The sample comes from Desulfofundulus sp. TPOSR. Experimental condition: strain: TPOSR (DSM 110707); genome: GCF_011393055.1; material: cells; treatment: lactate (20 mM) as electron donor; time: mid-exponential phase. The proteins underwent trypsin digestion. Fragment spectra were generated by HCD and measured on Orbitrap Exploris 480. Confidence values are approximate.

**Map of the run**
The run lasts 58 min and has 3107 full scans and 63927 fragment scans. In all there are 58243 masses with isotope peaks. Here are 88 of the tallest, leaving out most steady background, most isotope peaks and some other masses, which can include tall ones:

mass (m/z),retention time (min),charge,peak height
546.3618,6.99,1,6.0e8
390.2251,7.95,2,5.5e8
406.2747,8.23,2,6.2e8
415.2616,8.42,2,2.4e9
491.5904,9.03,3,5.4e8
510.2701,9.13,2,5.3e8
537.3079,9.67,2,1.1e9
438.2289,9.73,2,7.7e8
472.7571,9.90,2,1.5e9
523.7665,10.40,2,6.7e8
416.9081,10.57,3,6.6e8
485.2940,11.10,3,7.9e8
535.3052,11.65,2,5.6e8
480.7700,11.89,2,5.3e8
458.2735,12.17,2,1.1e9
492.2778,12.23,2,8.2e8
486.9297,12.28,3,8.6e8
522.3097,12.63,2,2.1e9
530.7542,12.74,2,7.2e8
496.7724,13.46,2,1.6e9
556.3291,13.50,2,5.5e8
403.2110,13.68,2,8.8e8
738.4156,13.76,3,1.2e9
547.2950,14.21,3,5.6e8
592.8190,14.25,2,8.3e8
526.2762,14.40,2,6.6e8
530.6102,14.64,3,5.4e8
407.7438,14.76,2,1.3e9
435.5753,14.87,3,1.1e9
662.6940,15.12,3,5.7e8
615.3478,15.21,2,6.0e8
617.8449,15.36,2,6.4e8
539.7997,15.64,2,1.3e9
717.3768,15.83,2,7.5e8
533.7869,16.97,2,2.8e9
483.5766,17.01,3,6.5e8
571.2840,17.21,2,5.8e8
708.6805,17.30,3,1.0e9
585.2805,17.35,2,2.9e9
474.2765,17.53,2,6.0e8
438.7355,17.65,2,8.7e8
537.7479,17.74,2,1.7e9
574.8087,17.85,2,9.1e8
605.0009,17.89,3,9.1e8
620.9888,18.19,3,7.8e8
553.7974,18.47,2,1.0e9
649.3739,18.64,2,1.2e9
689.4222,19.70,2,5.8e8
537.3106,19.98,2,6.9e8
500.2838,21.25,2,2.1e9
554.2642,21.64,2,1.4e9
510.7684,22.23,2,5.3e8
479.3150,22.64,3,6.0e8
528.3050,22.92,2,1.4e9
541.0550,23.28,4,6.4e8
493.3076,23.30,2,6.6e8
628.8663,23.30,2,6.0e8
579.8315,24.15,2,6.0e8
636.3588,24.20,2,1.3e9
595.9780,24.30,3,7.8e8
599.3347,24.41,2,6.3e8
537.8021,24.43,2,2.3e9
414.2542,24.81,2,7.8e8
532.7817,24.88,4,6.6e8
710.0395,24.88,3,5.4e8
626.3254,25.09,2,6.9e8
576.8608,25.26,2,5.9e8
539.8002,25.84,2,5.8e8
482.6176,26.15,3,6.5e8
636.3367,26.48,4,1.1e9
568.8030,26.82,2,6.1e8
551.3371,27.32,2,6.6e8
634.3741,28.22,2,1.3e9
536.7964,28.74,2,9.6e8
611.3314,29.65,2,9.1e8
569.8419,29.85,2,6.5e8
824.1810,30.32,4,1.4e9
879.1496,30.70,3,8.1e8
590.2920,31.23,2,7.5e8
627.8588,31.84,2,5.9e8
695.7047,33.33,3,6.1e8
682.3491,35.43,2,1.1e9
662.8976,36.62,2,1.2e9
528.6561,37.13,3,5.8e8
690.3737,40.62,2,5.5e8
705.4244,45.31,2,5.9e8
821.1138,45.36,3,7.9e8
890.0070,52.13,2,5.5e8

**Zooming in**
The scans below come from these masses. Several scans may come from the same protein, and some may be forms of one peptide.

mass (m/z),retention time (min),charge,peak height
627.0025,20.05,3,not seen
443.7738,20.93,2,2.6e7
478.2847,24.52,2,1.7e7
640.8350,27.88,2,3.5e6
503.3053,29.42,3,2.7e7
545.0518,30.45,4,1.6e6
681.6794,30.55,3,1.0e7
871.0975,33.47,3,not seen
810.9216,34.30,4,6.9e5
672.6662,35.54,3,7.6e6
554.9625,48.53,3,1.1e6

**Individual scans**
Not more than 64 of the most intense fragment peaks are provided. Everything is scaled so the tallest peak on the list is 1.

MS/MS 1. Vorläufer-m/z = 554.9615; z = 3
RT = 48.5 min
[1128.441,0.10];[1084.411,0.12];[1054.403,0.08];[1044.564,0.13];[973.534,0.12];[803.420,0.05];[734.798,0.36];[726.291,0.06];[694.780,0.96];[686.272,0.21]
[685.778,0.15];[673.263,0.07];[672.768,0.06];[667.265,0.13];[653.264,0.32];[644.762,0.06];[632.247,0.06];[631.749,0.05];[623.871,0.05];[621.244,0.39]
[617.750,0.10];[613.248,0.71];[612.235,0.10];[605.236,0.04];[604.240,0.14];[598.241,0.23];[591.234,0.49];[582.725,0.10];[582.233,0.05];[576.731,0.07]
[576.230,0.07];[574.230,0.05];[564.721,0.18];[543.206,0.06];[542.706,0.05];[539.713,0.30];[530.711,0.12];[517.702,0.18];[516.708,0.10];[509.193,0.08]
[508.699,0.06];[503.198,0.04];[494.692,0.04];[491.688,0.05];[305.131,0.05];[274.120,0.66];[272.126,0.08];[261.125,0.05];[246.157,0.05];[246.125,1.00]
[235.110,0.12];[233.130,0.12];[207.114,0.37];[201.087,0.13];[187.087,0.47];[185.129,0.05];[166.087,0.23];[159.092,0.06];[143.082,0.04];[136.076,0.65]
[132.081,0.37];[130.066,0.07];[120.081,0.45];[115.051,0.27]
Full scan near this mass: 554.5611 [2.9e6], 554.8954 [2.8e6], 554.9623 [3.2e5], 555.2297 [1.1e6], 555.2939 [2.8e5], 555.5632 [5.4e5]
Candidate peptides:
1. SFAEALAGLYGHLWK (confidence 0.90)
Protein: Looped-hinge helix DNA binding domain-containing protein, AbrB family (SAMN02745219_03539, A0A1M6MVY3, Desulfofundulus thermosubterraneus)
Identified fragments: 136.076 imm Y, 120.081 imm F, 207.114 a2, 1044.564 y9, 973.534 y8, 235.110 b2, 159.092 imm W, 803.420 y6

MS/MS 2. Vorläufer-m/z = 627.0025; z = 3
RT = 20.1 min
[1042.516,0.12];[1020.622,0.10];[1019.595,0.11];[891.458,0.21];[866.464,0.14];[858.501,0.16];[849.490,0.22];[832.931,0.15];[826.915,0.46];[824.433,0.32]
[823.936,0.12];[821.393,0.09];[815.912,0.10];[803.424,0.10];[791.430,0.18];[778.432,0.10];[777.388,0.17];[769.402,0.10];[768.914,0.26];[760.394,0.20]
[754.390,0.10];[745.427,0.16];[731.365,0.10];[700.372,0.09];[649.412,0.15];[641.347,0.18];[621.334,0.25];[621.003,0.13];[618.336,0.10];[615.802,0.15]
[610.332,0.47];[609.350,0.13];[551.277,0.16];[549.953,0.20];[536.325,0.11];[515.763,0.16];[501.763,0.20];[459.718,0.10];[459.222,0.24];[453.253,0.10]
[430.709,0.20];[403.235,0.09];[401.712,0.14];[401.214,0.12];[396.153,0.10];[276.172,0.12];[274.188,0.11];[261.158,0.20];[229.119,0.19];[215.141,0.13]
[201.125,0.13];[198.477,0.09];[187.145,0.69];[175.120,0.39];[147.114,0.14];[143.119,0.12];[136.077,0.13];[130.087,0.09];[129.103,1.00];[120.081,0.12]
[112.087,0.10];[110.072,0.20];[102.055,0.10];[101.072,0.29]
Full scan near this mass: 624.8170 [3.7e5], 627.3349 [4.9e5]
Candidate peptides:
1. TLQHNHEGLAELFKNK (confidence 0.99)
Protein: Predicted Fe-Mo cluster-binding protein, NifX family (SAMN02745219_02248, A0A1M6I8T3, Desulfofundulus thermosubterraneus)
Identified fragments: 129.103 y1-H2O, 187.145 a2, 824.433 y14-NH3²⁺, 101.072 imm Q, 768.914 y13²⁺, 621.334 prec-NH3³⁺, 459.222 b8²⁺, 849.490 y7, 430.709 b7²⁺, 261.158 y2, 110.072 imm H, 760.394 y13-NH3²⁺, 515.763 b9²⁺, 551.277 b10²⁺, 832.931 y14²⁺, 615.802 b11²⁺, 649.412 y5, 147.114 y1, 621.003 prec-H2O³⁺, 215.141 b2, 120.081 imm F, 823.936 y14-H2O²⁺, 1019.595 y9, 536.325 y4, 731.365 b6, 102.055 imm E, 700.372 y12²⁺, 130.087 y1-NH3

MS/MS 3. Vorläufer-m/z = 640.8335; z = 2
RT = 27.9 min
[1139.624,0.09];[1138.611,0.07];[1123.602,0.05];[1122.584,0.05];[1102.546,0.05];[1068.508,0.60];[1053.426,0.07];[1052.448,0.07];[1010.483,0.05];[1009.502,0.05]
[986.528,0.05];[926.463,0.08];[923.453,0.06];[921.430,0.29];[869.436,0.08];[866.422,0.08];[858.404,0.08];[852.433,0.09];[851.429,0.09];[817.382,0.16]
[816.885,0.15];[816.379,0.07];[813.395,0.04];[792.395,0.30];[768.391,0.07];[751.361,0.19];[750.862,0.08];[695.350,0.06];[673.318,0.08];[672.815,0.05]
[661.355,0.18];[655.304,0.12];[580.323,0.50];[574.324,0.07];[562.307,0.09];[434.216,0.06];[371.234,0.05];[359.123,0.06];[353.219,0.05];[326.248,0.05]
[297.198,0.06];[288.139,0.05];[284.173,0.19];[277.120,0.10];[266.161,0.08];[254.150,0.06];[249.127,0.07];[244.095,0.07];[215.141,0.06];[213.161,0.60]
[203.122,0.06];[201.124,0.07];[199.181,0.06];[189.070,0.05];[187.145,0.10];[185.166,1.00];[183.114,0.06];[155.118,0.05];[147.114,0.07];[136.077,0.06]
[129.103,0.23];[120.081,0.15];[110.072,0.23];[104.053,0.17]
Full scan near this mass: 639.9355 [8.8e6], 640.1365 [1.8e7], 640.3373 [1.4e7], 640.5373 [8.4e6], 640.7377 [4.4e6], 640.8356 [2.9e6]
Candidate peptides:
1. VIFEMSGQEIK (confidence 0.99)
Protein: Predicted Fe-Mo cluster-binding protein, NifX family (SAMN02745219_02248, A0A1M6I8T3, Desulfofundulus thermosubterraneus)
Identified fragments: 185.166 a2, 213.161 b2, 1068.508 y9, 792.395 y7, 129.103 y1-H2O, 661.355 y6, 104.053 imm M, 120.081 imm F, 277.120 internal FE, 147.114 y1, 574.324 y5, 371.234 y3-H2O

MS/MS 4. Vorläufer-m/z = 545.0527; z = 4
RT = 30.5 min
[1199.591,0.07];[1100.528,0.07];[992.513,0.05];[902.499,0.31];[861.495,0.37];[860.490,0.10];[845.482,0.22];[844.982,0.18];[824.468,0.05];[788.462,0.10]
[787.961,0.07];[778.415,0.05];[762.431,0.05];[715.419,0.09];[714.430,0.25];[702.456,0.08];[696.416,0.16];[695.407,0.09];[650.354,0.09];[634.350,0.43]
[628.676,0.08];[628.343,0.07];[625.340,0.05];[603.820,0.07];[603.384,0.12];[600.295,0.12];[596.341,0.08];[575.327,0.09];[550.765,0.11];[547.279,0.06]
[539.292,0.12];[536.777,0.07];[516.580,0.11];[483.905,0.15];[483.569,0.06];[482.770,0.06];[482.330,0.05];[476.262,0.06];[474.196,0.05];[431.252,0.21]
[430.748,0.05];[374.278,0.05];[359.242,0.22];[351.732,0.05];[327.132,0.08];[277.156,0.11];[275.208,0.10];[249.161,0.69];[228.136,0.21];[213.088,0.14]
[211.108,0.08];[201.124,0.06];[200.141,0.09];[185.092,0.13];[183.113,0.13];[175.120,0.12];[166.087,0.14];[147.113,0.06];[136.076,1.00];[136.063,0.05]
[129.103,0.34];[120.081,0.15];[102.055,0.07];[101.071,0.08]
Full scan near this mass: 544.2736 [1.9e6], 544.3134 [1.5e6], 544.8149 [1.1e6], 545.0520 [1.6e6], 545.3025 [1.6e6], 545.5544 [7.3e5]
Candidate peptides:
1. KLADFPEEVALGAKDLAPHR (confidence 0.60)
Protein: Arginine--tRNA ligase (argS, A0A1M6KBN1, Desulfofundulus thermosubterraneus), if the peptide is right
Identified fragments: 120.081 imm F, 175.120 y1, 575.327 b5, 102.055 imm E, 482.770 y9²⁺

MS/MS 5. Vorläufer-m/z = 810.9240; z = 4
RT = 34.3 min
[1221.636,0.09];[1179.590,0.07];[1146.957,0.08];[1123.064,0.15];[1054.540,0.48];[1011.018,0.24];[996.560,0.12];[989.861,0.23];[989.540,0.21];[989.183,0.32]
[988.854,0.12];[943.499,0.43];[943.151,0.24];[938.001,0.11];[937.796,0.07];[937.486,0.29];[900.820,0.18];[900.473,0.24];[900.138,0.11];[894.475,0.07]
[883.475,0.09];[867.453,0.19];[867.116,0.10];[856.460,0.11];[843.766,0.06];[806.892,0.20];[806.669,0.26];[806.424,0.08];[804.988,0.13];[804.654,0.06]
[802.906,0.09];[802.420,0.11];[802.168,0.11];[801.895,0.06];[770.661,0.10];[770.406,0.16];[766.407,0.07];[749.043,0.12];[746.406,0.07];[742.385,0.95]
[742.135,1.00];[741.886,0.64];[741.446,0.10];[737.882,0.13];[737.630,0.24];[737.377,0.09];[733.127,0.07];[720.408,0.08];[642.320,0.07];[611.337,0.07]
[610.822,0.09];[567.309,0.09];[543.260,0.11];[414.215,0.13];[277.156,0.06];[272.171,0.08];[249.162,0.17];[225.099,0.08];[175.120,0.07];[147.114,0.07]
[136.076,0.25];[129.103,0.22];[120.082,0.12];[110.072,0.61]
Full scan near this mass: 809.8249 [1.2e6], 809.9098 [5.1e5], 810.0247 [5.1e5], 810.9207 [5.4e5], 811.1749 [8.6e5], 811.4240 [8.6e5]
Candidate peptides:
1. YLHEVAGLLHSFYNSHRVITGDEALTAAR (confidence 0.90)
Protein: Arginine--tRNA ligase (argS, A0A1M6KBN1, Desulfofundulus thermosubterraneus)
Identified fragments: 742.135 y27⁴⁺ isotope, 742.385 y27⁴⁺ 2nd isotope, 741.886 y27⁴⁺, 110.072 imm H, 1054.540 y19²⁺, 989.183 y27³⁺ isotope, 937.486 y17²⁺, 806.669 prec-NH3⁴⁺, 136.076 imm Y, 900.473 y25³⁺ isotope, 1011.018 y18²⁺, 943.151 y26³⁺, 867.453 y24³⁺ isotope, 249.162 a2, 1123.064 y20²⁺, 414.215 b3, 988.854 y27³⁺, 749.043 y20³⁺, 120.082 imm F, 996.560 b9, 900.138 y25³⁺, 543.260 b4, 867.116 y24³⁺, 610.822 b11²⁺, 567.309 b10²⁺, 883.475 b8, 806.424 prec-H2O⁴⁺, 642.320 b5, 175.120 y1, 1179.590 y21²⁺, 746.406 b19³⁺, 277.156 b2

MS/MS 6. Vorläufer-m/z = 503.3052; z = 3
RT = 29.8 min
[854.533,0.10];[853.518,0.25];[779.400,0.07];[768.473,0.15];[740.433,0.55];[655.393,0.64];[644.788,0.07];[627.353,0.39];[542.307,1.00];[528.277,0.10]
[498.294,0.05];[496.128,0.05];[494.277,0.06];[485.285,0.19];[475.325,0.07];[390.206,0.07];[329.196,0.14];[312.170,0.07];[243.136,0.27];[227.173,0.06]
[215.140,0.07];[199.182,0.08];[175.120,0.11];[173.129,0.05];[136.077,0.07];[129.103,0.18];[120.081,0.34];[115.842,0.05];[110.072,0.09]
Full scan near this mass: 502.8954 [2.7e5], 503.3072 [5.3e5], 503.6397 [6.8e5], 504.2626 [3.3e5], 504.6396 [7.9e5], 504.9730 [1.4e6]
Candidate peptides:
1. NKGVD[Methyl]VLILGGVGPR (confidence 0.70)
2. NK[Methyl]GVDVLILGGVGPR (confidence 0.20)
The doubt is over which residue is modified.
Protein: Predicted Fe-Mo cluster-binding protein, NifX family (SAMN02745219_02248, A0A1M6I8T3, Desulfofundulus thermosubterraneus)
Identified fragments (best match): 542.307 y6, 655.393 y7, 740.433 b7, 627.353 b6, 853.518 b8, 485.285 y5, 768.473 y8, 329.196 y3, 175.120 y1, 528.277 b5, 312.170 y3-NH3

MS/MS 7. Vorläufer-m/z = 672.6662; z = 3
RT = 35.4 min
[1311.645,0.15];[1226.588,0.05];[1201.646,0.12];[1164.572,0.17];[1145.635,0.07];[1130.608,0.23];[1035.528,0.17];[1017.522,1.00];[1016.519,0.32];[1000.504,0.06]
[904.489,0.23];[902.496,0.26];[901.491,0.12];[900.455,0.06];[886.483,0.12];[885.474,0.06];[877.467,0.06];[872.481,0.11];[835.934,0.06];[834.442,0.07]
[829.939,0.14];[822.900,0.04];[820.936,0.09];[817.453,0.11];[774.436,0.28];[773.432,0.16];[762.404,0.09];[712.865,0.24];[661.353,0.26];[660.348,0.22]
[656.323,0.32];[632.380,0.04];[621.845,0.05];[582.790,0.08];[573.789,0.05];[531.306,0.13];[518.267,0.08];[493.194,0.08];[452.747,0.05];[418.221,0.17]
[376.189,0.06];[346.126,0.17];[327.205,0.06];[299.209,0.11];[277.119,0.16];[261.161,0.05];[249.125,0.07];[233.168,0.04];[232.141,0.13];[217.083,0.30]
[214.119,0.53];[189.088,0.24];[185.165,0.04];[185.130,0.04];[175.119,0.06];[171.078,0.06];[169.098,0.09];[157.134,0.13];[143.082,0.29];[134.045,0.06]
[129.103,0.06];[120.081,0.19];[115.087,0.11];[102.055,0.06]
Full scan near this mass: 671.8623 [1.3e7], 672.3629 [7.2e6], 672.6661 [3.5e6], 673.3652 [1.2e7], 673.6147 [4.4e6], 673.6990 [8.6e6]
Candidate peptides:
1. SEEFVIFEMSGQEIKSR (confidence 0.99)
Protein: Predicted Fe-Mo cluster-binding protein, NifX family (SAMN02745219_02248, A0A1M6I8T3, Desulfofundulus thermosubterraneus)
Identified fragments: 1017.522 y9-H2O, 656.323 y11²⁺, 217.083 b2, 712.865 y12²⁺, 189.088 a2, 904.489 y8, 120.081 imm F, 1164.572 y10, 346.126 b3, 1035.528 y9, 277.119 internal EF, 1311.645 y11, 886.483 y8-H2O, 817.453 y7, 762.404 y13²⁺, 582.790 y10²⁺, 518.267 y9²⁺, 493.194 b4, 249.125 internal EF-CO, 835.934 y14²⁺, 900.455 y15²⁺, 376.189 internal EFV, 102.055 imm E, 175.119 y1, 261.161 internal IF, 573.789 y10-H2O²⁺, 452.747 y8²⁺, 632.380 y5

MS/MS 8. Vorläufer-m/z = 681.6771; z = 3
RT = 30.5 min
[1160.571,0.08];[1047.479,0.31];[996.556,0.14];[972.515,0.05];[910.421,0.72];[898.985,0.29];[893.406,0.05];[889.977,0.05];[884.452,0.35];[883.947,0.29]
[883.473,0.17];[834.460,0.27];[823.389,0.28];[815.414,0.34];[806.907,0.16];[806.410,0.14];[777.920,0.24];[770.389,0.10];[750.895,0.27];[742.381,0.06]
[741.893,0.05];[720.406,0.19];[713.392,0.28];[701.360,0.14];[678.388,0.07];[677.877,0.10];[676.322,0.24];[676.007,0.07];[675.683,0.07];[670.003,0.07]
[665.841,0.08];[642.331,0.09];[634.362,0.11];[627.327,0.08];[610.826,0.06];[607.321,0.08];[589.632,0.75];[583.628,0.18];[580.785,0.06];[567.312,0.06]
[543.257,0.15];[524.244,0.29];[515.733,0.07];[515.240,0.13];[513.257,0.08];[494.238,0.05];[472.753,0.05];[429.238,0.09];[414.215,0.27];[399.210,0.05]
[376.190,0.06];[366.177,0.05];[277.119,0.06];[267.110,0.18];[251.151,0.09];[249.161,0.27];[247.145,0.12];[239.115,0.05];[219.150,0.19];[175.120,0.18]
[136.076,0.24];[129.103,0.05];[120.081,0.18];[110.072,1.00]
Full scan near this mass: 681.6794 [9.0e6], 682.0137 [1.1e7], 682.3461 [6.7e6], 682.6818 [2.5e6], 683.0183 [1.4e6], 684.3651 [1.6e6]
Against scan 5, the neutral mass is about 1197.66 Da lighter. Recurring here: scan 5's b3, b4, b5, b8, b9, b10²⁺, b11²⁺ and y1. Shifted by that mass, divided by the ion's charge: scan 5's y20²⁺ to 524.244 (y8²⁺ here), y27³⁺ to 589.632 (y15³⁺ here).
Candidate peptides:
1. YLHEVAGLLHSFYNSHR (confidence 0.90)
Protein: Arginine--tRNA ligase (argS, A0A1M6KBN1, Desulfofundulus thermosubterraneus)
Identified fragments: 110.072 imm H, 589.632 y15³⁺, 910.421 y7, 884.452 y15²⁺ isotope, 815.414 y14²⁺, 1047.479 y8, 524.244 y8²⁺, 883.947 y15²⁺, 823.389 y6, 750.895 y13²⁺, 249.161 a2, 414.215 b3, 136.076 imm Y, 676.322 y5, 175.120 y1, 267.110 internal HE, 120.081 imm F, 883.473 b8, 806.907 y14-NH3²⁺, 543.257 b4, 996.556 b9, 701.360 y12²⁺, 806.410 y14-H2O²⁺, 515.240 y8-H2O²⁺, 770.389 b7, 642.331 b5, 251.151 internal LH, 1160.571 y9, 665.841 y11²⁺, 513.257 y4, 627.327 y16³⁺, 676.007 prec-NH3³⁺, 675.683 prec-H2O³⁺, 515.733 y8-NH3²⁺, 742.381 y13-NH3²⁺, 580.785 y9²⁺, 567.312 b10²⁺, 610.826 b11²⁺, 893.406 y7-NH3, 239.115 internal HE-CO, 366.177 internal HEV, 399.210 y3, 741.893 y13-H2O²⁺

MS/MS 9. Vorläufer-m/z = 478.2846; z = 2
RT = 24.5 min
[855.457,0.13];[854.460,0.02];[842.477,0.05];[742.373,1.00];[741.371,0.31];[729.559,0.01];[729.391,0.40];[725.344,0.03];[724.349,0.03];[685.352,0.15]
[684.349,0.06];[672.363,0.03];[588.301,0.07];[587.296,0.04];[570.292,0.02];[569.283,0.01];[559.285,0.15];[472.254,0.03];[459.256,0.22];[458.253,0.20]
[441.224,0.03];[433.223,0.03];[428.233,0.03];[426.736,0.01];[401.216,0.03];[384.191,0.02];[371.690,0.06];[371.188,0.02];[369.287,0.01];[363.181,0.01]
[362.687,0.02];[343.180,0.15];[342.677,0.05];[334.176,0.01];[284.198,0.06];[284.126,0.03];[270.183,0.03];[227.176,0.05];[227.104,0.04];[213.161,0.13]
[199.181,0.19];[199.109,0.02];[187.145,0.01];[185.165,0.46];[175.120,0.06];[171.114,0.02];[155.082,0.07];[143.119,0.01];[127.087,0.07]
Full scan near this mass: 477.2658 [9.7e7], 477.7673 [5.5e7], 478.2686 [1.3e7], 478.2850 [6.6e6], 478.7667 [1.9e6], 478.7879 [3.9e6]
Candidate peptides:
1. LLGLSAPER (confidence 0.99)
Protein: Arginine--tRNA ligase (argS, A0A1M6KBN1, Desulfofundulus thermosubterraneus)
Identified fragments: 729.391 y7, 199.181 a2, 559.285 y5, 175.120 y1, 284.198 b3, 842.477 y8, 227.176 b2, 472.254 y4, 401.216 y3, 384.191 y3-NH3
Apparently also in the isolation window: VLGPEPWR [z=2] - 213.161 b2, 270.183 b3, 458.253 y3, 587.296 y4, 684.349 y5, 741.371 y6, 854.460 y7

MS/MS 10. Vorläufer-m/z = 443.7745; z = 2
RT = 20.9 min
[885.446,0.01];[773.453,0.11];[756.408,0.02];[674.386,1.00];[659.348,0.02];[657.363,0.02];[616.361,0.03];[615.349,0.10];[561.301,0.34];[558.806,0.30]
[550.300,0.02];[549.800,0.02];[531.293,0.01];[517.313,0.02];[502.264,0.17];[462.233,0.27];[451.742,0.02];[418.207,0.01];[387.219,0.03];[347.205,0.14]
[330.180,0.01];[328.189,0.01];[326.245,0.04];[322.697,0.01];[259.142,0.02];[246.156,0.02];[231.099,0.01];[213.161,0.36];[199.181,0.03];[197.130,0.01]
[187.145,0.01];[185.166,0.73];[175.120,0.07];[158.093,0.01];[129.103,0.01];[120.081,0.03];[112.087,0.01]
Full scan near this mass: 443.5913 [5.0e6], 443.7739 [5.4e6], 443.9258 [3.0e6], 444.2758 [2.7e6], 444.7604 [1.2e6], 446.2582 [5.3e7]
Candidate peptides:
1. LVLVDATR (confidence 0.99)
Protein: Arginine--tRNA ligase (argS, A0A1M6KBN1, Desulfofundulus thermosubterraneus)
Identified fragments: 674.386 y6, 185.166 a2, 213.161 b2, 561.301 y5, 462.233 y4, 347.205 y3, 773.453 y7, 175.120 y1, 326.245 b3, 259.142 y2-NH3, 657.363 y6-NH3, 328.189 internal LVD, 112.087 imm R-NH3, 158.093 y1-NH3, 330.180 y3-NH3

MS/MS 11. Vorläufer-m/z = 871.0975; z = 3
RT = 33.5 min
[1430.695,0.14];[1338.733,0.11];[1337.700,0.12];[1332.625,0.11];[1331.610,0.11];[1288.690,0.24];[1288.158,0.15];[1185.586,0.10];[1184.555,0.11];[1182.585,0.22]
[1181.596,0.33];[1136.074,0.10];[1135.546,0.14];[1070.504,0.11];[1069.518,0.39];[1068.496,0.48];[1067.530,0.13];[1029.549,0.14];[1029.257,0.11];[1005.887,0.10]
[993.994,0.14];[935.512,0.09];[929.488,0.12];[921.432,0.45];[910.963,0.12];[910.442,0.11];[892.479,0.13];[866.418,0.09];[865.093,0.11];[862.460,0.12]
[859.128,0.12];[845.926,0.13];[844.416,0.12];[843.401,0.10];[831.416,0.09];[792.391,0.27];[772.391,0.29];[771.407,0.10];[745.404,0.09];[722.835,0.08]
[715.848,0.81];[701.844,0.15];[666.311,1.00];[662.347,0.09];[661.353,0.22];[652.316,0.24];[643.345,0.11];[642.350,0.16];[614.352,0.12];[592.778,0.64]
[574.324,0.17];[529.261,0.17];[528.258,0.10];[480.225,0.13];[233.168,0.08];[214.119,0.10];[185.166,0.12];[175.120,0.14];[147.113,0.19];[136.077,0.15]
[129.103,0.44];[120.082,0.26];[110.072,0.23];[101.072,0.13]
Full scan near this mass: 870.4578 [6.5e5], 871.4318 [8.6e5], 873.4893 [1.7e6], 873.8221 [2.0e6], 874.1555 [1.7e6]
Compared with scan 3, this peptide measures about 1330.62 Da heavier. Recurring here: that scan's y1, y5, y6, y7 and y9.
Candidate peptides:
1. VNQHFGRSEEFVIFEMSGQEIK (confidence 0.99)
Protein: Predicted Fe-Mo cluster-binding protein, NifX family (SAMN02745219_02248, A0A1M6I8T3, Desulfofundulus thermosubterraneus)
Identified fragments: 666.311 b11²⁺, 715.848 b12²⁺, 592.778 b10²⁺, 1068.496 y9, 921.432 y8, 129.103 y1-H2O, 1181.596 y10, 772.391 b13²⁺, 792.391 y7, 120.082 imm F, 110.072 imm H, 661.353 y6, 147.113 y1, 574.324 y5, 1430.695 b12, 1135.546 y19²⁺, 101.072 imm Q, 845.926 b14²⁺, 910.442 b15²⁺, 643.345 y6-H2O, 1184.555 b10, 1331.610 b11, 865.093 prec-H2O³⁺, 843.401 y14²⁺, 214.119 b2, 528.258 b9²⁺

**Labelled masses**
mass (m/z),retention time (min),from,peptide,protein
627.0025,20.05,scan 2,TLQHNHEGLAELFKNK,"Predicted Fe-Mo cluster-binding protein, NifX family (A0A1M6I8T3)"
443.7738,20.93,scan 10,LVLVDATR,argS
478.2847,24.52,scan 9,LLGLSAPER,argS
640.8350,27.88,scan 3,VIFEMSGQEIK,"Predicted Fe-Mo cluster-binding protein, NifX family (A0A1M6I8T3)"
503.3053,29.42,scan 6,NKGVD[Methyl]VLILGGVGPR (site uncertain),"Predicted Fe-Mo cluster-binding protein, NifX family (A0A1M6I8T3)"
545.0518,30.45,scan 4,KLADFPEEVALGAKDLAPHR (uncertain),"argS, if the peptide is right"
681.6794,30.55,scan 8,YLHEVAGLLHSFYNSHR,argS
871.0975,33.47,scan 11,VNQHFGRSEEFVIFEMSGQEIK,"Predicted Fe-Mo cluster-binding protein, NifX family (A0A1M6I8T3)"
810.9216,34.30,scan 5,YLHEVAGLLHSFYNSHRVITGDEALTAAR,argS
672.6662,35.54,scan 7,SEEFVIFEMSGQEIKSR,"Predicted Fe-Mo cluster-binding protein, NifX family (A0A1M6I8T3)"
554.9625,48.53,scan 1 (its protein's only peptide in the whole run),SFAEALAGLYGHLWK,"Looped-hinge helix DNA binding domain-containing protein, AbrB family (A0A1M6MVY3) (rests on one peptide)"

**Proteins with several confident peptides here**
- Scans 2, 3, 6, 7 and 11: 5 peptides of Predicted Fe-Mo cluster-binding protein, NifX family (SAMN02745219_02248, A0A1M6I8T3, Desulfofundulus thermosubterraneus). These scans cover residues 12-35 and 42-70 of its 126 residues.
- Scans 5, 8, 9 and 10: 4 peptides of Arginine--tRNA ligase (argS, A0A1M6KBN1, Desulfofundulus thermosubterraneus). These scans cover residues 504-540 and 549-557 of its 558 residues. Scan 4 may belong here too.